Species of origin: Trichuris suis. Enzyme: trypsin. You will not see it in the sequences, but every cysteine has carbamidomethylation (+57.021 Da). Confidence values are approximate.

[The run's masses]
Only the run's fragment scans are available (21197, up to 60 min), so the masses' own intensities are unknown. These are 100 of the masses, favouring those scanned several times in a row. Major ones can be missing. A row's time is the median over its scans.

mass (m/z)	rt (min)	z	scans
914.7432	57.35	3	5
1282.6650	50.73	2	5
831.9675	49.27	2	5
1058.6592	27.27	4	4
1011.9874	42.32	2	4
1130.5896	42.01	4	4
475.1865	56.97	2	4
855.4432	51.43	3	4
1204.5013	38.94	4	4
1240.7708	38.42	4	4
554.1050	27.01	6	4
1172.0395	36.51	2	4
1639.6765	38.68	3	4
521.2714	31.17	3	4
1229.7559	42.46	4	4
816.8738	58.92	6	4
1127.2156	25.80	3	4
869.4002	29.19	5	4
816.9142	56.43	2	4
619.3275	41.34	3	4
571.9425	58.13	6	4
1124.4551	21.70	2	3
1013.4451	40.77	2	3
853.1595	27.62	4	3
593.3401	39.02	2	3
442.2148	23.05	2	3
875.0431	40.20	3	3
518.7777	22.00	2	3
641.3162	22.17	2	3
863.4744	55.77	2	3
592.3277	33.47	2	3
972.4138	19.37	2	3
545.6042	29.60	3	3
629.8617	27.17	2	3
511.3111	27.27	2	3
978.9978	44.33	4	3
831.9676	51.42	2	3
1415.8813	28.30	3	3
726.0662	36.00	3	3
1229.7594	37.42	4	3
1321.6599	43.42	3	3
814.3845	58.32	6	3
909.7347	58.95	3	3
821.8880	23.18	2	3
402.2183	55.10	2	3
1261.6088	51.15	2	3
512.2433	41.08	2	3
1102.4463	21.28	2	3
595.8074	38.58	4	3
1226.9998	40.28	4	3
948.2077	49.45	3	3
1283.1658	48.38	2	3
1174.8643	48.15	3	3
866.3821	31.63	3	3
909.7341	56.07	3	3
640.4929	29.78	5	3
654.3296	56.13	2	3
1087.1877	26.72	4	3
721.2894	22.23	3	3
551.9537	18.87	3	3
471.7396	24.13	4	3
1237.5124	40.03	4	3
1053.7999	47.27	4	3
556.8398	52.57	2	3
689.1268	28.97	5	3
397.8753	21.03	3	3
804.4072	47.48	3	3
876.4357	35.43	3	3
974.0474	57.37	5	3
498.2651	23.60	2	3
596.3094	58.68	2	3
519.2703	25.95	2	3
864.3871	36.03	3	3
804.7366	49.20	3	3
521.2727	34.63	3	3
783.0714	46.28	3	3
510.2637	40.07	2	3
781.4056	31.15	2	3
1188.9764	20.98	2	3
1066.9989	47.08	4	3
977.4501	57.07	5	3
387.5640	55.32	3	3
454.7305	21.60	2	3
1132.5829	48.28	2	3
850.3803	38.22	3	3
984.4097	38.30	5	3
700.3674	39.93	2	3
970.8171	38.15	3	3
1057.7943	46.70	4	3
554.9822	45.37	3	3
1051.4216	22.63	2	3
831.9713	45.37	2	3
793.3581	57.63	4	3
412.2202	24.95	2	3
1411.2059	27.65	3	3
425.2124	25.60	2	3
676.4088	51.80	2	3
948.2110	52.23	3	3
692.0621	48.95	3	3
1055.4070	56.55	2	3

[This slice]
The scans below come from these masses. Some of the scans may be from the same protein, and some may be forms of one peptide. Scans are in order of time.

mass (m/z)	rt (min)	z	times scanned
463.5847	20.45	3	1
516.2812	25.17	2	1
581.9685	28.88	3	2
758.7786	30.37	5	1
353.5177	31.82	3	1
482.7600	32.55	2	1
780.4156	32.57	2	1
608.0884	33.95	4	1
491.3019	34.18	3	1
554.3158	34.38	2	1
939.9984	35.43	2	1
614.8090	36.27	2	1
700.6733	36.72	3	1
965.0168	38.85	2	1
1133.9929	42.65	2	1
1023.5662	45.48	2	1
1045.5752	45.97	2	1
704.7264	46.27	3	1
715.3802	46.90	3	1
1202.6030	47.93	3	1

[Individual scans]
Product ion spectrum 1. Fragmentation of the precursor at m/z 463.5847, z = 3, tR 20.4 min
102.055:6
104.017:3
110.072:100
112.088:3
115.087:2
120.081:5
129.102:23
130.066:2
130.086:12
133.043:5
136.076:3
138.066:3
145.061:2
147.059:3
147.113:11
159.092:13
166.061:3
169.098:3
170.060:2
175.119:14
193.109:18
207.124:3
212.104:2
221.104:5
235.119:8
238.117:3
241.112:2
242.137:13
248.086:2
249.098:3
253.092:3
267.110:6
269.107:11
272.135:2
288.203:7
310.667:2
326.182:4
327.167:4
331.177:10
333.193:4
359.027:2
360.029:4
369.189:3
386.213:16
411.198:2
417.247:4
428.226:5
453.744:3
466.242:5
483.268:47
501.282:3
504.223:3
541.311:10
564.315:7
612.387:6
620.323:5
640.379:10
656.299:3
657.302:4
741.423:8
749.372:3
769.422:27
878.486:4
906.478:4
Match: GRDVIVEHPPNR (confidence 99%)
Peak labels:
102.055:6 immonium E
104.017:3 ?
110.072:100 immonium H
112.088:3 immonium R-NH3
115.087:2 ?
120.081:5 ?
129.102:23 ?
130.066:2 ?
130.086:12 ?
133.043:5 ?
136.076:3 ?
138.066:3 ?
145.061:2 ?
147.059:3 ?
147.113:11 ?
159.092:13 ?
166.061:3 ?
169.098:3 ?
170.060:2 ?
175.119:14 y1
193.109:18 ?
207.124:3 internal HP-CO
212.104:2 internal PN
221.104:5 ?
235.119:8 internal HP
238.117:3 ?
241.112:2 ?
242.137:13 y4++
248.086:2 ?
249.098:3 internal EH-H2O
253.092:3 ?
267.110:6 internal EH
269.107:11 ?
272.135:2 y2-NH3
288.203:7 ?
310.667:2 y5++
326.182:4 ?
327.167:4 ?
331.177:10 ?
333.193:4 ?
359.027:2 ?
360.029:4 ?
369.189:3 y3-NH3
386.213:16 y3
411.198:2 b4-NH3
417.247:4 ?
428.226:5 b4
453.744:3 b8++
466.242:5 y4-NH3
483.268:47 y4
501.282:3 ?
504.223:3 ?
541.311:10 b5
564.315:7 ?
612.387:6 a6
620.323:5 y5
640.379:10 b6
656.299:3 ?
657.302:4 ?
741.423:8 a7
749.372:3 y6
769.422:27 b7
878.486:4 a8
906.478:4 b8

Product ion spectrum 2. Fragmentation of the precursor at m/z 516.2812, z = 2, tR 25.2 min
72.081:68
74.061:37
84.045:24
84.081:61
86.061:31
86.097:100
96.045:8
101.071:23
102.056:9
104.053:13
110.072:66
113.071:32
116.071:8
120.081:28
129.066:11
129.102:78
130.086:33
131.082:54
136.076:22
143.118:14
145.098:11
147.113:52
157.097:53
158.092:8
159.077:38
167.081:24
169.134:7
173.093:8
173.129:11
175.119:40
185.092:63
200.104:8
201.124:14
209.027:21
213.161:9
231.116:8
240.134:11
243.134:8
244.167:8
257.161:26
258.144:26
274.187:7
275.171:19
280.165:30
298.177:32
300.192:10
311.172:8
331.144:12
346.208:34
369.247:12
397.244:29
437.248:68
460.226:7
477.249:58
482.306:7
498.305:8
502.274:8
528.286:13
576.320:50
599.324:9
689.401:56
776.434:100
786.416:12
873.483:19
Match: GTPSLVMAQK (confidence 99%)
Peak labels:
72.081:68 immonium V
74.061:37 immonium T
84.045:24 immonium Q-NH3
84.081:61 immonium K-NH3
86.061:31 ?
86.097:100 immonium L/I
96.045:8 ?
101.071:23 immonium Q
102.056:9 ?
104.053:13 immonium M
110.072:66 ?
113.071:32 ?
116.071:8 ?
120.081:28 ?
129.066:11 ?
129.102:78 y1-H2O
130.086:33 y1-NH3
131.082:54 a2
136.076:22 ?
143.118:14 ?
145.098:11 ?
147.113:52 y1
157.097:53 internal PS-CO
158.092:8 ?
159.077:38 b2
167.081:24 internal PS-H2O
169.134:7 ?
173.093:8 ?
173.129:11 internal SL-CO
175.119:40 ?
185.092:63 internal PS
200.104:8 internal AQ
201.124:14 internal SL
209.027:21 ?
213.161:9 internal LV
231.116:8 internal VM
240.134:11 ?
243.134:8 ?
244.167:8 ?
257.161:26 y2-H2O
258.144:26 y2-NH3
274.187:7 ?
275.171:19 y2
280.165:30 internal PSL-H2O
298.177:32 internal PSL
300.192:10 internal SLV
311.172:8 ?
331.144:12 internal MAQ
346.208:34 y3
369.247:12 ?
397.244:29 internal PSLV
437.248:68 y8++
460.226:7 y4-NH3
477.249:58 y4
482.306:7 ?
498.305:8 ?
502.274:8 ?
528.286:13 internal PSLVM
576.320:50 y5
599.324:9 internal PSLVMA
689.401:56 y6
776.434:100 y7
786.416:12 ?
873.483:19 y8

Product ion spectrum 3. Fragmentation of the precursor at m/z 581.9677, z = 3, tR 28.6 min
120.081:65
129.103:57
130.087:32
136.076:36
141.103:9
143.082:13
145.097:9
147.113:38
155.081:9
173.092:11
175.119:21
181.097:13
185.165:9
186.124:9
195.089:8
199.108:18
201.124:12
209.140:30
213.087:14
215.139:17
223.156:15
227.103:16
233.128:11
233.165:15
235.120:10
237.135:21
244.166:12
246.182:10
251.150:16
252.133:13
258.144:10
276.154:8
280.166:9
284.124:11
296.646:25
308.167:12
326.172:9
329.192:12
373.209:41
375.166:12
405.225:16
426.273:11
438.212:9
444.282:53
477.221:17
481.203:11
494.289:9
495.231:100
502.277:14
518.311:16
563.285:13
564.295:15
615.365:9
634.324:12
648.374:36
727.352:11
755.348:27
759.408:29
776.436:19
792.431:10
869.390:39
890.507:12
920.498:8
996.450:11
Match: HGSVGGPYNVQGFPTVK (confidence 99%)
Peak labels:
120.081:65 immonium F
129.103:57 y1-H2O
130.087:32 y1-NH3
136.076:36 immonium Y
141.103:9 ?
143.082:13 ?
145.097:9 ?
147.113:38 y1
155.081:9 internal GP
173.092:11 ?
175.119:21 ?
181.097:13 internal PT-H2O
185.165:9 ?
186.124:9 ?
195.089:8 b2
199.108:18 internal PT
201.124:12 internal TV
209.140:30 ?
213.087:14 ?
215.139:17 ?
223.156:15 ?
227.103:16 ?
233.128:11 ?
233.165:15 ?
235.120:10 ?
237.135:21 ?
244.166:12 ?
246.182:10 y2
251.150:16 ?
252.133:13 ?
258.144:10 ?
276.154:8 ?
280.166:9 ?
284.124:11 ?
296.646:25 b7++
308.167:12 ?
326.172:9 ?
329.192:12 ?
373.209:41 ?
375.166:12 internal PYN
405.225:16 ?
426.273:11 y4-H2O
438.212:9 b5
444.282:53 y4
477.221:17 b6-H2O
481.203:11 ?
494.289:9 ?
495.231:100 b6
502.277:14 ?
518.311:16 ?
563.285:13 ?
564.295:15 ?
615.365:9 ?
634.324:12 ?
648.374:36 y6
727.352:11 a8
755.348:27 b8
759.408:29 y7-NH3
776.436:19 y7
792.431:10 ?
869.390:39 b9
890.507:12 ?
920.498:8 ?
996.450:11 ?

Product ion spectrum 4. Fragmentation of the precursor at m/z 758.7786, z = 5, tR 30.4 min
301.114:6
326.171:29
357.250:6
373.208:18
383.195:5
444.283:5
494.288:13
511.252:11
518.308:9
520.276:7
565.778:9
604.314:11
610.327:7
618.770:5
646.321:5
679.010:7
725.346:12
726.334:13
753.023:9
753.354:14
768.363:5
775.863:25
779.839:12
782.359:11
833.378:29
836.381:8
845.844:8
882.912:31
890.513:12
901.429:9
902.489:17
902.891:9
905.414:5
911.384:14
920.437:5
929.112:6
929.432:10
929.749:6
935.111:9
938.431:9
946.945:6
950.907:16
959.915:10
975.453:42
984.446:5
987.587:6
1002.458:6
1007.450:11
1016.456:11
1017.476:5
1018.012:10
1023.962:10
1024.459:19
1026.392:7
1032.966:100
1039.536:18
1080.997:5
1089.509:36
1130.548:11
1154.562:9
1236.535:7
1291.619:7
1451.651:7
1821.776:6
Match: none found

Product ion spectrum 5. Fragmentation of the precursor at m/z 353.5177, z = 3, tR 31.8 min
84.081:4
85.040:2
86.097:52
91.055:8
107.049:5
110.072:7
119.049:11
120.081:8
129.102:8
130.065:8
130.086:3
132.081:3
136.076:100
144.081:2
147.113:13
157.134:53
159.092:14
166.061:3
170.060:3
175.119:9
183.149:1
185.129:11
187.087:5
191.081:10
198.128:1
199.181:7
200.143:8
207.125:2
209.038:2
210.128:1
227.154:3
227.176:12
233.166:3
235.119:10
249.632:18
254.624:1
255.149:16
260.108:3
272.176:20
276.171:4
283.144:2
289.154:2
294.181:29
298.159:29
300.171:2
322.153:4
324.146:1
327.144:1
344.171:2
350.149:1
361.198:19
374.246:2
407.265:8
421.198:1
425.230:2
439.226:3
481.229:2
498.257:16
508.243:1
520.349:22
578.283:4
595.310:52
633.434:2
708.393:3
Match: YWLPHWR selected as M+1 (confidence 98%)
Peak labels:
84.081:4 ?
85.040:2 ?
86.097:52 immonium L/I
91.055:8 ?
107.049:5 ?
110.072:7 immonium H
119.049:11 ?
120.081:8 ?
129.102:8 ?
130.065:8 ?
130.086:3 ?
132.081:3 ?
136.076:100 immonium Y
144.081:2 ?
147.113:13 ?
157.134:53 ?
159.092:14 immonium W
166.061:3 ?
170.060:3 ?
175.119:9 y1
183.149:1 ?
185.129:11 ?
187.087:5 ?
191.081:10 ?
198.128:1 ?
199.181:7 ?
200.143:8 ?
207.125:2 internal PH-CO
209.038:2 ?
210.128:1 ?
227.154:3 ?
227.176:12 ?
233.166:3 ?
235.119:10 internal PH
249.632:18 y3++
254.624:1 ?
255.149:16 ?
260.108:3 ?
272.176:20 internal WL-CO
276.171:4 ?
283.144:2 ?
289.154:2 ?
294.181:29 ?
298.159:29 y4++
300.171:2 internal WL
322.153:4 a2
324.146:1 internal HW
327.144:1 ?
344.171:2 y2-NH3
350.149:1 b2
361.198:19 y2
374.246:2 ?
407.265:8 ?
421.198:1 internal PHW
425.230:2 ?
439.226:3 y6-NH3++
481.229:2 y3-NH3
498.257:16 y3
508.243:1 ?
520.349:22 ?
578.283:4 y4-NH3
595.310:52 y4
633.434:2 ?
708.393:3 y5

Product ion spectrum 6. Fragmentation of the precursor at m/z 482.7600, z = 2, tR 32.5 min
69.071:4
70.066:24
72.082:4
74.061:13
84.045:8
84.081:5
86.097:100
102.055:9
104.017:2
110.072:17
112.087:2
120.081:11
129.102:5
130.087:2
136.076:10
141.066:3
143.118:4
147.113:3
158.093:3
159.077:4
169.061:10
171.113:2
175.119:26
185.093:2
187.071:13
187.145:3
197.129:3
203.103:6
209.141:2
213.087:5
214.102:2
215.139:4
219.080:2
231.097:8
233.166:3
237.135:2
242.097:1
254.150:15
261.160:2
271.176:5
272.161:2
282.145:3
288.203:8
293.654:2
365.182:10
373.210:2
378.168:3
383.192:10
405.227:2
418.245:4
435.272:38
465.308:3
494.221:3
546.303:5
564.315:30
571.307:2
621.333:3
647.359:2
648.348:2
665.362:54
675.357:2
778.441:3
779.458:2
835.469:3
Match: EGITEFLR (confidence 99%)
Peak labels:
69.071:4 ?
70.066:24 ?
72.082:4 ?
74.061:13 immonium T
84.045:8 immonium E-H2O
84.081:5 ?
86.097:100 immonium L/I
102.055:9 a1
104.017:2 ?
110.072:17 ?
112.087:2 immonium R-NH3
120.081:11 immonium F
129.102:5 ?
130.087:2 ?
136.076:10 ?
141.066:3 ?
143.118:4 internal GI-CO
147.113:3 ?
158.093:3 y1-NH3
159.077:4 a2
169.061:10 b2-H2O
171.113:2 internal GI
175.119:26 y1
185.093:2 ?
187.071:13 b2
187.145:3 internal IT-CO
197.129:3 internal IT-H2O
203.103:6 internal TE-CO
209.141:2 ?
213.087:5 internal TE-H2O
214.102:2 ?
215.139:4 internal IT
219.080:2 ?
231.097:8 internal TE
233.166:3 internal FL-CO
237.135:2 ?
242.097:1 ?
254.150:15 ?
261.160:2 internal FL
271.176:5 y2-NH3
272.161:2 a3
282.145:3 b3-H2O
288.203:8 y2
293.654:2 ?
365.182:10 ?
373.210:2 ?
378.168:3 internal TEF
383.192:10 b4-H2O
405.227:2 ?
418.245:4 ?
435.272:38 y3
465.308:3 ?
494.221:3 ?
546.303:5 y4-H2O
564.315:30 y4
571.307:2 ?
621.333:3 ?
647.359:2 ?
648.348:2 ?
665.362:54 y5
675.357:2 ?
778.441:3 y6
779.458:2 ?
835.469:3 y7

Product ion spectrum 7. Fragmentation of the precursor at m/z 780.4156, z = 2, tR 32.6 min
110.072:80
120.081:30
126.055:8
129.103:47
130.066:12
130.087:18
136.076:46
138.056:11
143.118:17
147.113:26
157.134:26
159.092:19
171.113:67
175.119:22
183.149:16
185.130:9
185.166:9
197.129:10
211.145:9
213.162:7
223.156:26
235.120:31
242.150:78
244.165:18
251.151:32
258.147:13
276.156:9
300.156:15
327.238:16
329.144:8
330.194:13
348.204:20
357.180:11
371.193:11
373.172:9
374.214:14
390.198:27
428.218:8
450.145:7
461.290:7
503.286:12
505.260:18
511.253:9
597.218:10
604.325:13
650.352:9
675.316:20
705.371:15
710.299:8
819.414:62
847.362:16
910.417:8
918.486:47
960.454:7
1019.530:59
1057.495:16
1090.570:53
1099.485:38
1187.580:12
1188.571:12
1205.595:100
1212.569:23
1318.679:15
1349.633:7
Match: VAAIDATVNTVMAQR (confidence 99%)
Peak labels:
110.072:80 ?
120.081:30 ?
126.055:8 ?
129.103:47 ?
130.066:12 ?
130.087:18 ?
136.076:46 ?
138.056:11 ?
143.118:17 a2
147.113:26 ?
157.134:26 internal AI-CO
159.092:19 ?
171.113:67 b2
175.119:22 y1
183.149:16 ?
185.130:9 internal AI
185.166:9 ?
197.129:10 ?
211.145:9 ?
213.162:7 ?
223.156:26 ?
235.120:31 ?
242.150:78 b3
244.165:18 ?
251.151:32 ?
258.147:13 ?
276.156:9 ?
300.156:15 internal AID
327.238:16 ?
329.144:8 ?
330.194:13 ?
348.204:20 ?
357.180:11 ?
371.193:11 internal AAID
373.172:9 ?
374.214:14 y3
390.198:27 ?
428.218:8 ?
450.145:7 ?
461.290:7 ?
503.286:12 ?
505.260:18 y4
511.253:9 ?
597.218:10 ?
604.325:13 y5
650.352:9 ?
675.316:20 ?
705.371:15 y6
710.299:8 ?
819.414:62 y7
847.362:16 ?
910.417:8 ?
918.486:47 y8
960.454:7 ?
1019.530:59 y9
1057.495:16 ?
1090.570:53 y10
1099.485:38 ?
1187.580:12 y11-H2O
1188.571:12 y11-NH3
1205.595:100 y11
1212.569:23 ?
1318.679:15 y12
1349.633:7 ?

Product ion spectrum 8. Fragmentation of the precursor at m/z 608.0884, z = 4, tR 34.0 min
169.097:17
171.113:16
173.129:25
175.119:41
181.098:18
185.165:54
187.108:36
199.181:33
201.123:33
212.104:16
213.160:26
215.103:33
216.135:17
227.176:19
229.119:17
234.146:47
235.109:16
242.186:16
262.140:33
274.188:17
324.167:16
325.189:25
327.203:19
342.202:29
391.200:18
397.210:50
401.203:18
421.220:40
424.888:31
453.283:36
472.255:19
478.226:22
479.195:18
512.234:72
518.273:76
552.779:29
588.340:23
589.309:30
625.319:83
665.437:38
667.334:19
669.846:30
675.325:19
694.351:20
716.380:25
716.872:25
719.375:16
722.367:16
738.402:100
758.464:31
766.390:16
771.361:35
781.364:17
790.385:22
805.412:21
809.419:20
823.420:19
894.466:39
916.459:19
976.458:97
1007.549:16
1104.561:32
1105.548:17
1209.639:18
Match: VLKPGGLFSVVDIKGESDLNVDK (confidence 90%)
Peak labels:
169.097:17 ?
171.113:16 ?
173.129:25 ?
175.119:41 ?
181.098:18 ?
185.165:54 a2
187.108:36 ?
199.181:33 ?
201.123:33 ?
212.104:16 internal PGG
213.160:26 b2
215.103:33 ?
216.135:17 ?
227.176:19 ?
229.119:17 ?
234.146:47 ?
235.109:16 ?
242.186:16 ?
262.140:33 y2
274.188:17 ?
324.167:16 ?
325.189:25 internal PGGL
327.203:19 internal LNV
342.202:29 ?
391.200:18 ?
397.210:50 ?
401.203:18 internal SVVD
421.220:40 ?
424.888:31 ?
453.283:36 ?
472.255:19 internal PGGLF
478.226:22 ?
479.195:18 ?
512.234:72 ?
518.273:76 ?
552.779:29 y10++
588.340:23 y5
589.309:30 ?
625.319:83 ?
665.437:38 b7
667.334:19 ?
669.846:30 ?
675.325:19 ?
694.351:20 ?
716.380:25 y13++
716.872:25 ?
719.375:16 ?
722.367:16 ?
738.402:100 ?
758.464:31 ?
766.390:16 ?
771.361:35 ?
781.364:17 ?
790.385:22 y7
805.412:21 ?
809.419:20 y15++
823.420:19 ?
894.466:39 ?
916.459:19 ?
976.458:97 y9
1007.549:16 ?
1104.561:32 y10
1105.548:17 ?
1209.639:18 ?
Likely co-fragmented peptide: FDKFHQLFGTPDGSILIDYSK (4+), giving 234.146: y2, 391.200: b3, 397.210: y3, 512.234: y4, 625.319: y5, 675.325: b5, 738.402: y6

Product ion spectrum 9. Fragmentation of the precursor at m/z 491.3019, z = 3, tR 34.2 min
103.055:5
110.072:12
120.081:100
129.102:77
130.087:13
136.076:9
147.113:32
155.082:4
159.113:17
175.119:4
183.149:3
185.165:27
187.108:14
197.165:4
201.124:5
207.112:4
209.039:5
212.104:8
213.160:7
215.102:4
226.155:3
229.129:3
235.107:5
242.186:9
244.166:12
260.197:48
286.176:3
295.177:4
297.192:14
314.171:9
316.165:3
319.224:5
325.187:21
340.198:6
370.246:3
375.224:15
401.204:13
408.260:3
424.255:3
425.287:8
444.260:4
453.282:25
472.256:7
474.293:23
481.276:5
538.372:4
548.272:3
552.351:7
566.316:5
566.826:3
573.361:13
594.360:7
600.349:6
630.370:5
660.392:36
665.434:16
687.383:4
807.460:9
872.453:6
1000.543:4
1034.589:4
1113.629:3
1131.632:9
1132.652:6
Match: VLKPGGLFSVVDIK (confidence 99%)
Peak labels:
103.055:5 ?
110.072:12 ?
120.081:100 immonium F
129.102:77 y1-H2O
130.087:13 y1-NH3
136.076:9 ?
147.113:32 y1
155.082:4 internal PG
159.113:17 internal SV-CO
175.119:4 ?
183.149:3 ?
185.165:27 a2
187.108:14 internal SV
197.165:4 ?
201.124:5 ?
207.112:4 internal FS-CO
209.039:5 ?
212.104:8 internal PGG
213.160:7 b2
215.102:4 internal VD
226.155:3 internal KP
229.129:3 ?
235.107:5 internal FS
242.186:9 y2-H2O
244.166:12 ?
260.197:48 y2
286.176:3 internal SVV
295.177:4 ?
297.192:14 ?
314.171:9 internal VVD
316.165:3 ?
319.224:5 ?
325.187:21 internal PGGL
340.198:6 internal KPGG
370.246:3 ?
375.224:15 y3
401.204:13 internal SVVD
408.260:3 ?
424.255:3 ?
425.287:8 ?
444.260:4 ?
453.282:25 ?
472.256:7 internal PGGLF
474.293:23 y4
481.276:5 ?
538.372:4 ?
548.272:3 ?
552.351:7 b6
566.316:5 ?
566.826:3 ?
573.361:13 y5
594.360:7 ?
600.349:6 ?
630.370:5 y12++
660.392:36 y6
665.434:16 b7
687.383:4 ?
807.460:9 y7
872.453:6 ?
1000.543:4 ?
1034.589:4 y10
1113.629:3 y11-H2O
1131.632:9 y11
1132.652:6 ?

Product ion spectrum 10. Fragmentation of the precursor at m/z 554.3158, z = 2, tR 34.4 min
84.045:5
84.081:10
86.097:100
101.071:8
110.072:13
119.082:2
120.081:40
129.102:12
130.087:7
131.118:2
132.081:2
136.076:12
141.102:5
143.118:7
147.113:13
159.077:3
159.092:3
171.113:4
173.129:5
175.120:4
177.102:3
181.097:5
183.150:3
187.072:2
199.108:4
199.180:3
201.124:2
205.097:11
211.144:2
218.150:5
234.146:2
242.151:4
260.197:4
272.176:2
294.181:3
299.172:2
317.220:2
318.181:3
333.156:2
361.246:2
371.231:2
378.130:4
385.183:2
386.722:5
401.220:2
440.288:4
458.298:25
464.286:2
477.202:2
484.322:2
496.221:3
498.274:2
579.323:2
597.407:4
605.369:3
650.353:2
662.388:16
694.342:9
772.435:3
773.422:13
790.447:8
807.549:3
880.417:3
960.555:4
Match: FGIQGFPTIK (confidence 99%)
Peak labels:
84.045:5 immonium Q-NH3
84.081:10 immonium K-NH3
86.097:100 immonium L/I
101.071:8 immonium Q
110.072:13 ?
119.082:2 ?
120.081:40 immonium F
129.102:12 y1-H2O
130.087:7 y1-NH3
131.118:2 ?
132.081:2 ?
136.076:12 ?
141.102:5 ?
143.118:7 internal GI-CO
147.113:13 y1
159.077:3 ?
159.092:3 ?
171.113:4 internal GI
173.129:5 ?
175.120:4 ?
177.102:3 a2
181.097:5 internal PT-H2O
183.150:3 ?
187.072:2 ?
199.108:4 internal PT
199.180:3 ?
201.124:2 ?
205.097:11 b2
211.144:2 ?
218.150:5 ?
234.146:2 ?
242.151:4 internal IQ
260.197:4 y2
272.176:2 ?
294.181:3 y5-H2O++
299.172:2 internal GIQ
317.220:2 ?
318.181:3 b3
333.156:2 internal QGF
361.246:2 y3
371.231:2 ?
378.130:4 ?
385.183:2 ?
386.722:5 y7-H2O++
401.220:2 ?
440.288:4 y4-H2O
458.298:25 y4
464.286:2 ?
477.202:2 ?
484.322:2 ?
496.221:3 ?
498.274:2 ?
579.323:2 ?
597.407:4 ?
605.369:3 y5
650.353:2 ?
662.388:16 y6
694.342:9 ?
772.435:3 y7-H2O
773.422:13 y7-NH3
790.447:8 y7
807.549:3 ?
880.417:3 ?
960.555:4 y9

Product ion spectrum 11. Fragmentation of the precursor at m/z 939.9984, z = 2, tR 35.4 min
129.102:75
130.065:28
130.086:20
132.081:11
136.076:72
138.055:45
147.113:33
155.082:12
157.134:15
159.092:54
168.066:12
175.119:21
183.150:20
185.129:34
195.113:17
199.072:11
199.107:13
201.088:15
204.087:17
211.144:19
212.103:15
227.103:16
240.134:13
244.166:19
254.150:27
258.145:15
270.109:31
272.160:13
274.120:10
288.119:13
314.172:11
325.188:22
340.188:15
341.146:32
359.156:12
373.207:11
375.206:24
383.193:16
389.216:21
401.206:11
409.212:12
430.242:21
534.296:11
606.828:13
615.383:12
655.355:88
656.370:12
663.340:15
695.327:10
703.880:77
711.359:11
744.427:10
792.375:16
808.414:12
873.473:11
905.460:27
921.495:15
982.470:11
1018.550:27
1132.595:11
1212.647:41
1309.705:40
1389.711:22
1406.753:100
Match: LAESAPPPEIEELINQK selected as M+1 (confidence 99%)
Peak labels:
129.102:75 y1-H2O
130.065:28 ?
130.086:20 y1-NH3
132.081:11 ?
136.076:72 ?
138.055:45 ?
147.113:33 y1
155.082:12 ?
157.134:15 a2
159.092:54 ?
168.066:12 ?
175.119:21 ?
183.150:20 ?
185.129:34 b2
195.113:17 ?
199.072:11 ?
199.107:13 ?
201.088:15 ?
204.087:17 ?
211.144:19 ?
212.103:15 ?
227.103:16 ?
240.134:13 ?
244.166:19 ?
254.150:27 ?
258.145:15 y2-NH3
270.109:31 internal AES-H2O
272.160:13 ?
274.120:10 ?
288.119:13 internal AES
314.172:11 b3
325.188:22 ?
340.188:15 internal PEI
341.146:32 ?
359.156:12 internal AESA
373.207:11 a4
375.206:24 ?
383.193:16 b4-H2O
389.216:21 y3
401.206:11 b4
409.212:12 ?
430.242:21 ?
534.296:11 internal PPPEI
606.828:13 y10++
615.383:12 y5
655.355:88 y11++
656.370:12 ?
663.340:15 internal PPPEIE
695.327:10 internal PPEIEE
703.880:77 y12++
711.359:11 internal PEIEEL
744.427:10 y6
792.375:16 ?
808.414:12 ?
873.473:11 y7
905.460:27 ?
921.495:15 ?
982.470:11 ?
1018.550:27 ?
1132.595:11 ?
1212.647:41 y10
1309.705:40 y11
1389.711:22 ?
1406.753:100 y12

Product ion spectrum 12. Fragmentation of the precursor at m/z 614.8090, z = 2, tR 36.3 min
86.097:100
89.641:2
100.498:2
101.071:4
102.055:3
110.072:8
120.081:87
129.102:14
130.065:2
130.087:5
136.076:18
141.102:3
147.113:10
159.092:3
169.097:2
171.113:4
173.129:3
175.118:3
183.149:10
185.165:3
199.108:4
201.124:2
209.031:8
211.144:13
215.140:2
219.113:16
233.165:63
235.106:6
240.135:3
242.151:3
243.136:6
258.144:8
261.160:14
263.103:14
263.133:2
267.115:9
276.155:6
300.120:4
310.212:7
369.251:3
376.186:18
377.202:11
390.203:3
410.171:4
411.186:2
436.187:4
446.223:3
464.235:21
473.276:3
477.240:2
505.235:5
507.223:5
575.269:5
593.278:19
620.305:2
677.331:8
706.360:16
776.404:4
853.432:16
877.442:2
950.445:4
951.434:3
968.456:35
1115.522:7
Match: LFDFLESTEK (confidence 99%)
Peak labels:
86.097:100 immonium L/I
89.641:2 ?
100.498:2 ?
101.071:4 ?
102.055:3 immonium E
110.072:8 ?
120.081:87 immonium F
129.102:14 y1-H2O
130.065:2 ?
130.087:5 y1-NH3
136.076:18 ?
141.102:3 ?
147.113:10 y1
159.092:3 ?
169.097:2 ?
171.113:4 ?
173.129:3 ?
175.118:3 ?
183.149:10 ?
185.165:3 ?
199.108:4 ?
201.124:2 ?
209.031:8 ?
211.144:13 ?
215.140:2 internal LE-CO
219.113:16 ?
233.165:63 a2
235.106:6 internal FD-CO
240.135:3 ?
242.151:3 ?
243.136:6 internal LE
258.144:8 y2-H2O
261.160:14 b2
263.103:14 internal FD
263.133:2 ?
267.115:9 ?
276.155:6 y2
300.120:4 ?
310.212:7 ?
369.251:3 ?
376.186:18 b3
377.202:11 y3
390.203:3 internal FLE
410.171:4 internal FDF
411.186:2 ?
436.187:4 ?
446.223:3 y4-H2O
464.235:21 y4
473.276:3 ?
477.240:2 ?
505.235:5 ?
507.223:5 ?
575.269:5 y5-H2O
593.278:19 y5
620.305:2 ?
677.331:8 ?
706.360:16 y6
776.404:4 ?
853.432:16 y7
877.442:2 ?
950.445:4 y8-H2O
951.434:3 y8-NH3
968.456:35 y8
1115.522:7 y9

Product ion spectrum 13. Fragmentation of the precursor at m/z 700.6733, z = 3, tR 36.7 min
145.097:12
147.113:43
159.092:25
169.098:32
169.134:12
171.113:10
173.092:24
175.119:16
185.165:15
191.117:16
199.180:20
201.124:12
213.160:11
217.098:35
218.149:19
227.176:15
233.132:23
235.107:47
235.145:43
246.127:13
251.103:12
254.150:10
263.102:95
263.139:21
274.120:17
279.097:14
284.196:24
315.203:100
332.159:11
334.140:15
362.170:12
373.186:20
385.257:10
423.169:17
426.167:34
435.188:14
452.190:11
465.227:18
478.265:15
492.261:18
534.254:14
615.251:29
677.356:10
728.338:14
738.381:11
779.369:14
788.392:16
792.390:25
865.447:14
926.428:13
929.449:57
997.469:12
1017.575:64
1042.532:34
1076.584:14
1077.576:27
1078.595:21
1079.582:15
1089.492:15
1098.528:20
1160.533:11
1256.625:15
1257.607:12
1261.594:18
Match: FDYVTAFDVIHDQAYPAK (confidence 99%)
Peak labels:
145.097:12 ?
147.113:43 y1
159.092:25 ?
169.098:32 ?
169.134:12 ?
171.113:10 ?
173.092:24 ?
175.119:16 ?
185.165:15 ?
191.117:16 ?
199.180:20 ?
201.124:12 y2-NH3
213.160:11 ?
217.098:35 ?
218.149:19 y2
227.176:15 ?
233.132:23 ?
235.107:47 a2
235.145:43 ?
246.127:13 ?
251.103:12 ?
254.150:10 ?
263.102:95 b2
263.139:21 ?
274.120:17 ?
279.097:14 ?
284.196:24 ?
315.203:100 y3
332.159:11 internal AYP
334.140:15 internal AFD
362.170:12 internal FDV
373.186:20 ?
385.257:10 ?
423.169:17 ?
426.167:34 b3
435.188:14 internal TAFD
452.190:11 internal HDQA
465.227:18 y8++
478.265:15 y4
492.261:18 ?
534.254:14 ?
615.251:29 ?
677.356:10 y6
728.338:14 ?
738.381:11 ?
779.369:14 ?
788.392:16 y14++
792.390:25 y7
865.447:14 ?
926.428:13 ?
929.449:57 y8
997.469:12 ?
1017.575:64 ?
1042.532:34 y9
1076.584:14 ?
1077.576:27 ?
1078.595:21 ?
1079.582:15 ?
1089.492:15 ?
1098.528:20 ?
1160.533:11 ?
1256.625:15 y11
1257.607:12 ?
1261.594:18 ?

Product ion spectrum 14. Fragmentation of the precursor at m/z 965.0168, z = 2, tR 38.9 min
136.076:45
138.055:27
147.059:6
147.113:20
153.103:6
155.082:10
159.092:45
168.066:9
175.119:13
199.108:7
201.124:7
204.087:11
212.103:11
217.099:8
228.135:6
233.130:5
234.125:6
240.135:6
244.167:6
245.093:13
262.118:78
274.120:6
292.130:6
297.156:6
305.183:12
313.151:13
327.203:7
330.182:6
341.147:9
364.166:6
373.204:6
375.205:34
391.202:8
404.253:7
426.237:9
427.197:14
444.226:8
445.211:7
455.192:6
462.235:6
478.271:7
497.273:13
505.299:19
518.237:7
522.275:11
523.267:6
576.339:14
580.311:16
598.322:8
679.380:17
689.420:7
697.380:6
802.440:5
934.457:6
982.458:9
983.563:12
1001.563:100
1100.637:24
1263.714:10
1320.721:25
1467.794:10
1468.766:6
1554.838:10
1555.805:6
Match: FNISFGYVPSQLATVGTK (confidence 90%)
Peak labels:
136.076:45 immonium Y
138.055:27 ?
147.059:6 ?
147.113:20 y1
153.103:6 ?
155.082:10 ?
159.092:45 ?
168.066:9 ?
175.119:13 ?
199.108:7 ?
201.124:7 internal IS
204.087:11 ?
212.103:11 ?
217.099:8 ?
228.135:6 internal NI
233.130:5 ?
234.125:6 a2
240.135:6 ?
244.167:6 ?
245.093:13 b2-NH3
262.118:78 b2
274.120:6 internal SFG-H2O
292.130:6 internal SFG
297.156:6 ?
305.183:12 y3
313.151:13 internal PSQ
327.203:7 ?
330.182:6 ?
341.147:9 ?
364.166:6 ?
373.204:6 ?
375.205:34 b3
391.202:8 ?
404.253:7 y4
426.237:9 internal PSQL
427.197:14 ?
444.226:8 b4-H2O
445.211:7 b4-NH3
455.192:6 internal SFGY
462.235:6 b4
478.271:7 ?
497.273:13 internal PSQLA
505.299:19 y5
518.237:7 ?
522.275:11 ?
523.267:6 ?
576.339:14 y6
580.311:16 ?
598.322:8 internal PSQLAT
679.380:17 ?
689.420:7 y7
697.380:6 ?
802.440:5 ?
934.457:6 ?
982.458:9 ?
983.563:12 y10-H2O
1001.563:100 y10
1100.637:24 y11
1263.714:10 y12
1320.721:25 y13
1467.794:10 y14
1468.766:6 ?
1554.838:10 y15
1555.805:6 ?

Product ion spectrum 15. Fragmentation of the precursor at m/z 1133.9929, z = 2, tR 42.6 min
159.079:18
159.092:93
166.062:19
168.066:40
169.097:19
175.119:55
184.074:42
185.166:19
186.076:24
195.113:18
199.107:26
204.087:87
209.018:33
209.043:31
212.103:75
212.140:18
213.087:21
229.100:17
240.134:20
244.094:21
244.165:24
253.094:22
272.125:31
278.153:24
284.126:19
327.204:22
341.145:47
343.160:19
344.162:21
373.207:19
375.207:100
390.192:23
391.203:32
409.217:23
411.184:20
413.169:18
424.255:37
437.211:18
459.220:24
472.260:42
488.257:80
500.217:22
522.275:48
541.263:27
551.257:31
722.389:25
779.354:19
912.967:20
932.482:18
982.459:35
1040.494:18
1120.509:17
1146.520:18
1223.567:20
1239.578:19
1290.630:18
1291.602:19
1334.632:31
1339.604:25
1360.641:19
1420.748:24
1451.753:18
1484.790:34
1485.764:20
Match: none found

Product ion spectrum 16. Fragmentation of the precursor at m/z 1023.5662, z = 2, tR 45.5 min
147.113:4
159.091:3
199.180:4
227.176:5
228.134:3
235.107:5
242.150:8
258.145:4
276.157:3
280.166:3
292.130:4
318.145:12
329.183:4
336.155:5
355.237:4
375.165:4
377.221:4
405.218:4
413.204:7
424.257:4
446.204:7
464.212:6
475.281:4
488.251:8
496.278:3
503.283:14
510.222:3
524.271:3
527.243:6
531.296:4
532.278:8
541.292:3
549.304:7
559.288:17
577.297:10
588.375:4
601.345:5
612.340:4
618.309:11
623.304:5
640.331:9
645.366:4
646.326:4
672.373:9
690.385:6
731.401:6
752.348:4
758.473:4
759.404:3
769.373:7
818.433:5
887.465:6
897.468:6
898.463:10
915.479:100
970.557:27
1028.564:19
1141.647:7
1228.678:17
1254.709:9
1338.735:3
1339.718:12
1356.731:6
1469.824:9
Match: ATYAGLLQSLIPSIDNLEK (confidence 90%)
Peak labels:
147.113:4 y1
159.091:3 ?
199.180:4 internal LL-CO
227.176:5 internal LL
228.134:3 internal NL
235.107:5 internal YA
242.150:8 internal LQ
258.145:4 y2-H2O
276.157:3 y2
280.166:3 ?
292.130:4 internal YAG
318.145:12 b3-H2O
329.183:4 internal LQS
336.155:5 b3
355.237:4 internal LLQ
375.165:4 ?
377.221:4 ?
405.218:4 ?
413.204:7 internal PSID
424.257:4 ?
446.204:7 b5-H2O
464.212:6 b5
475.281:4 ?
488.251:8 ?
496.278:3 ?
503.283:14 y4
510.222:3 ?
524.271:3 ?
527.243:6 internal PSIDN
531.296:4 ?
532.278:8 ?
541.292:3 ?
549.304:7 a6
559.288:17 b6-H2O
577.297:10 b6
588.375:4 ?
601.345:5 ?
612.340:4 ?
618.309:11 y5
623.304:5 ?
640.331:9 internal PSIDNL
645.366:4 ?
646.326:4 ?
672.373:9 b7-H2O
690.385:6 b7
731.401:6 y6
752.348:4 ?
758.473:4 ?
759.404:3 ?
769.373:7 ?
818.433:5 b8
887.465:6 b9-H2O
897.468:6 y8-H2O
898.463:10 ?
915.479:100 y8
970.557:27 ?
1028.564:19 y9
1141.647:7 y10
1228.678:17 ?
1254.709:9 ?
1338.735:3 y12-H2O
1339.718:12 y12-NH3
1356.731:6 y12
1469.824:9 y13

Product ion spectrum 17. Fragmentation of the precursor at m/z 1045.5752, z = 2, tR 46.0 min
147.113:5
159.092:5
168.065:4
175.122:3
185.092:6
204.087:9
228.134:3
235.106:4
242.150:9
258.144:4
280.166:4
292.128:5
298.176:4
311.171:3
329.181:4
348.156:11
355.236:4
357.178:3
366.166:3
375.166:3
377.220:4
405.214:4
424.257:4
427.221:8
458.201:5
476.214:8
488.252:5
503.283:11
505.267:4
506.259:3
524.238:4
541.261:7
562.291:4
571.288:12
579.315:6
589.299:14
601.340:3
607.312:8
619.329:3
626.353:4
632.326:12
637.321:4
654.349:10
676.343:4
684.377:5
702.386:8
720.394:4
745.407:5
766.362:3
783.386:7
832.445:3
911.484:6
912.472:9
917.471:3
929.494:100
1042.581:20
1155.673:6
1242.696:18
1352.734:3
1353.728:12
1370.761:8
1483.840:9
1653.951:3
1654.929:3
Match: TTYAGLLQSLIPSIENLEK (confidence 99%)
Peak labels:
147.113:5 y1
159.092:5 ?
168.065:4 ?
175.122:3 ?
185.092:6 b2-H2O
204.087:9 ?
228.134:3 internal NL
235.106:4 internal YA
242.150:9 internal LQ
258.144:4 y2-H2O
280.166:4 internal IPS-H2O
292.128:5 internal YAG
298.176:4 internal IPS
311.171:3 internal LQS-H2O
329.181:4 internal LQS
348.156:11 b3-H2O
355.236:4 internal LLQ
357.178:3 internal IEN
366.166:3 b3
375.166:3 ?
377.220:4 ?
405.214:4 internal YAGL
424.257:4 ?
427.221:8 internal PSIE
458.201:5 ?
476.214:8 b5-H2O
488.252:5 ?
503.283:11 y4
505.267:4 ?
506.259:3 ?
524.238:4 ?
541.261:7 internal PSIEN
562.291:4 ?
571.288:12 ?
579.315:6 a6
589.299:14 b6-H2O
601.340:3 ?
607.312:8 b6
619.329:3 ?
626.353:4 ?
632.326:12 y5
637.321:4 ?
654.349:10 internal PSIENL
676.343:4 ?
684.377:5 ?
702.386:8 b7-H2O
720.394:4 b7
745.407:5 y6
766.362:3 ?
783.386:7 ?
832.445:3 y7
911.484:6 y8-H2O
912.472:9 y8-NH3
917.471:3 b9-H2O
929.494:100 y8
1042.581:20 y9
1155.673:6 y10
1242.696:18 y11
1352.734:3 y12-H2O
1353.728:12 y12-NH3
1370.761:8 y12
1483.840:9 y13
1653.951:3 y15
1654.929:3 ?

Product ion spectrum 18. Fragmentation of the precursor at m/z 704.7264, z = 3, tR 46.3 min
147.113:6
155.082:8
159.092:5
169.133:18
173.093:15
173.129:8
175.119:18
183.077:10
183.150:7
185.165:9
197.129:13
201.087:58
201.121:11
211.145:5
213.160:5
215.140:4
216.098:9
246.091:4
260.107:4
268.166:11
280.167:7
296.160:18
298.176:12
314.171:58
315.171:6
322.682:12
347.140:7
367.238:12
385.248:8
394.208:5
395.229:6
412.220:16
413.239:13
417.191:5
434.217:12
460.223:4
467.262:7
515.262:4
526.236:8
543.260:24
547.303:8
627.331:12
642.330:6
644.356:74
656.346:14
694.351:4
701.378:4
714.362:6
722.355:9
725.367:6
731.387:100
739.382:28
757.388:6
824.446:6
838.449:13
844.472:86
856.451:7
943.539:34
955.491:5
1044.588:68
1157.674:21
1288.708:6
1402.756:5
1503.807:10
Match: EALVPVTNMLTVLSPLMQR (confidence 99%)
Peak labels:
147.113:6 ?
155.082:8 ?
159.092:5 ?
169.133:18 internal VP-CO
173.093:15 a2
173.129:8 ?
175.119:18 y1
183.077:10 b2-H2O
183.150:7 internal PL-CO
185.165:9 internal LV-CO
197.129:13 internal VP
201.087:58 b2
201.121:11 ?
211.145:5 internal PL
213.160:5 internal LV
215.140:4 internal LT
216.098:9 internal TN
246.091:4 internal NM
260.107:4 internal MQ
268.166:11 ?
280.167:7 internal PVT-H2O
296.160:18 b3-H2O
298.176:12 internal PVT
314.171:58 b3
315.171:6 ?
322.682:12 y5++
347.140:7 internal TNM
367.238:12 ?
385.248:8 a4
394.208:5 ?
395.229:6 b4-H2O
412.220:16 internal PVTN
413.239:13 b4
417.191:5 y3-NH3
434.217:12 y3
460.223:4 internal TNML
467.262:7 ?
515.262:4 ?
526.236:8 ?
543.260:24 internal PVTNM
547.303:8 y4
627.331:12 y5-NH3
642.330:6 ?
644.356:74 y5
656.346:14 internal PVTNML
694.351:4 ?
701.378:4 ?
714.362:6 y6-NH3
722.355:9 ?
725.367:6 ?
731.387:100 y6
739.382:28 ?
757.388:6 ?
824.446:6 b8
838.449:13 ?
844.472:86 y7
856.451:7 ?
943.539:34 y8
955.491:5 b9
1044.588:68 y9
1157.674:21 y10
1288.708:6 y11
1402.756:5 y12
1503.807:10 y13

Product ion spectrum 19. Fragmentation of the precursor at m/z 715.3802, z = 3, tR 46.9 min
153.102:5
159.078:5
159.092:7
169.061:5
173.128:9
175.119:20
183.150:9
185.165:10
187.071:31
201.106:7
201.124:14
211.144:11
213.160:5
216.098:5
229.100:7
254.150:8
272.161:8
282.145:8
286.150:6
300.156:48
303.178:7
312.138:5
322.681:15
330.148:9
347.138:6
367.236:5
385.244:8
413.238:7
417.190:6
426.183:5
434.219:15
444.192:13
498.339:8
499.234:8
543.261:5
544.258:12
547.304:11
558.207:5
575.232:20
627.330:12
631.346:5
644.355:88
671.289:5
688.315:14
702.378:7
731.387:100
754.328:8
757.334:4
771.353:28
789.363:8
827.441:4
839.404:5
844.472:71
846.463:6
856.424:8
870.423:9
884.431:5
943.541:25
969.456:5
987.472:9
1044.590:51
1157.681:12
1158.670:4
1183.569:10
Match: EGLLPMTNMLTVLSPLMQR (confidence 99%)
Peak labels:
153.102:5 ?
159.078:5 a2
159.092:7 ?
169.061:5 b2-H2O
173.128:9 internal TV-CO
175.119:20 y1
183.150:9 internal LP-CO
185.165:10 internal VL-CO
187.071:31 b2
201.106:7 internal PM-CO
201.124:14 internal TV
211.144:11 internal LP
213.160:5 internal VL
216.098:5 internal TN
229.100:7 internal PM
254.150:8 ?
272.161:8 a3
282.145:8 b3-H2O
286.150:6 y2-NH3
300.156:48 b3
303.178:7 y2
312.138:5 internal PMT-H2O
322.681:15 y5++
330.148:9 internal PMT
347.138:6 internal MTN
367.236:5 ?
385.244:8 a4
413.238:7 b4
417.190:6 y3-NH3
426.183:5 ?
434.219:15 y3
444.192:13 internal PMTN
498.339:8 ?
499.234:8 ?
543.261:5 ?
544.258:12 ?
547.304:11 y4
558.207:5 ?
575.232:20 internal PMTNM
627.330:12 y5-NH3
631.346:5 ?
644.355:88 y5
671.289:5 ?
688.315:14 internal PMTNML
702.378:7 ?
731.387:100 y6
754.328:8 ?
757.334:4 ?
771.353:28 ?
789.363:8 ?
827.441:4 y7-NH3
839.404:5 b8-NH3
844.472:71 y7
846.463:6 ?
856.424:8 b8
870.423:9 ?
884.431:5 ?
943.541:25 y8
969.456:5 b9-H2O
987.472:9 b9
1044.590:51 y9
1157.681:12 y10
1158.670:4 ?
1183.569:10 ?

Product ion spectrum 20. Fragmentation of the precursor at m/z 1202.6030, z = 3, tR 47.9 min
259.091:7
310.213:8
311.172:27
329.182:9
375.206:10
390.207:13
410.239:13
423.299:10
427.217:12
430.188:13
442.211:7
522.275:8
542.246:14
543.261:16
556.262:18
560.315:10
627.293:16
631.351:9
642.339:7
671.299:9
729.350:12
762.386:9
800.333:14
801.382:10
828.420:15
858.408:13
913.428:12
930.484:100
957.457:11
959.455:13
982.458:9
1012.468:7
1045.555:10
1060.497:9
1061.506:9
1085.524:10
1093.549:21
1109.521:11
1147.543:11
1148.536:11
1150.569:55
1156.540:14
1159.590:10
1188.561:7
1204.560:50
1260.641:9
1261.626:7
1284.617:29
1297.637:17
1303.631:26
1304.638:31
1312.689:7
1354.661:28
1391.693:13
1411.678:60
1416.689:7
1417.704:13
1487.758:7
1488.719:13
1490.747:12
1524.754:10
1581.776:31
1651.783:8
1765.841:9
Match: WGWLWVEGAAQPSLEEALGLGGFGYPAMAAVNTR selected as M+1 (confidence 99%)
Peak labels:
259.091:7 internal EE
310.213:8 ?
311.172:27 ?
329.182:9 ?
375.206:10 ?
390.207:13 y3
410.239:13 ?
423.299:10 ?
427.217:12 internal PSLE
430.188:13 b3
442.211:7 internal PAMAA
522.275:8 ?
542.246:14 ?
543.261:16 b4
556.262:18 internal PSLEE
560.315:10 y5
627.293:16 ?
631.351:9 y6
642.339:7 ?
671.299:9 ?
729.350:12 b5
762.386:9 y7
800.333:14 ?
801.382:10 ?
828.420:15 b6
858.408:13 ?
913.428:12 ?
930.484:100 y9
957.457:11 b7
959.455:13 ?
982.458:9 ?
1012.468:7 ?
1045.555:10 ?
1060.497:9 ?
1061.506:9 ?
1085.524:10 b9
1093.549:21 y10
1109.521:11 ?
1147.543:11 ?
1148.536:11 ?
1150.569:55 y11
1156.540:14 b10
1159.590:10 ?
1188.561:7 ?
1204.560:50 ?
1260.641:9 y25++
1261.626:7 ?
1284.617:29 b11
1297.637:17 y12
1303.631:26 ?
1304.638:31 ?
1312.689:7 ?
1354.661:28 y13
1391.693:13 ?
1411.678:60 y14
1416.689:7 ?
1417.704:13 ?
1487.758:7 ?
1488.719:13 ?
1490.747:12 ?
1524.754:10 y15
1581.776:31 b14
1651.783:8 ?
1765.841:9 ?

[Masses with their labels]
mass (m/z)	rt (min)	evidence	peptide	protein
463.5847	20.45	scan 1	GRDVIVEHPPNR	Aminomethyltransferase (A0A085N755)
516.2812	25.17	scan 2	GTPSLVMAQK	Uncharacterized protein (A0A085LYF8)
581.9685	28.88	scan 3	HGSVGGPYNVQGFPTVK	Protein disulfide-isomerase A6 homolog (A0A085N0S6)
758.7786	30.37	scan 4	unknown	-
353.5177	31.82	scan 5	YWLPHWR selected as M+1	Uncharacterized protein (A0A085LYF8)
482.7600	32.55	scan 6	EGITEFLR	Protein disulfide-isomerase A6 homolog (A0A085N0S6)
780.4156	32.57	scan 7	VAAIDATVNTVMAQR	Protein disulfide-isomerase A6 homolog (A0A085N0S6)
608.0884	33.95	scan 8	VLKPGGLFSVVDIKGESDLNVDK	Uncharacterized protein (A0A085LYF8)
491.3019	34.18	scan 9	VLKPGGLFSVVDIK	Uncharacterized protein (A0A085LYF8)
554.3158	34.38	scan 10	FGIQGFPTIK	Protein disulfide-isomerase A6 homolog (A0A085N0S6)
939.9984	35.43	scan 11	LAESAPPPEIEELINQK selected as M+1	Protein disulfide-isomerase A6 homolog (A0A085N0S6)
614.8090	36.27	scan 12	LFDFLESTEK	Uncharacterized protein (A0A085LYF8)
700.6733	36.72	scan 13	FDYVTAFDVIHDQAYPAK	Uncharacterized protein (A0A085LYF8)
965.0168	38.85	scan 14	FNISFGYVPSQLATVGTK	Aminomethyltransferase (A0A085N755)
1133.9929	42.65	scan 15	unknown	-
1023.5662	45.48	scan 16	ATYAGLLQSLIPSIDNLEK	Uncharacterized protein (A0A085LYF8)
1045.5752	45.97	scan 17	TTYAGLLQSLIPSIENLEK	Uncharacterized protein (A0A085LYF8)
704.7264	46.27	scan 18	EALVPVTNMLTVLSPLMQR	Uncharacterized protein (A0A085LYF8)
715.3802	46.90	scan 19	EGLLPMTNMLTVLSPLMQR	a variant or close relative of Uncharacterized protein (A0A085LYF8)
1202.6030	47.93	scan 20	WGWLWVEGAAQPSLEEALGLGGFGYPAMAAVNTR selected as M+1	Protein disulfide-isomerase A6 homolog (A0A085N0S6)

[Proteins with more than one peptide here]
- Scans 1 and 14: 2 peptides of Aminomethyltransferase (M513_08250, A0A085N755). These scans cover residues 159-170 and 354-371 of its 406 residues.
- Scans 2, 5, 8, 9, 12, 13, 16, 17, 18 and 19: 10 peptides of Uncharacterized protein (M513_09097, A0A085LYF8) or of its close relatives.
- Scans 3, 6, 7, 10, 11 and 20: 6 peptides of Protein disulfide-isomerase A6 homolog (M513_08003, A0A085N0S6). These scans cover residues 113-129, 238-262, 294-310, 356-389 and 403-410 of its 461 residues.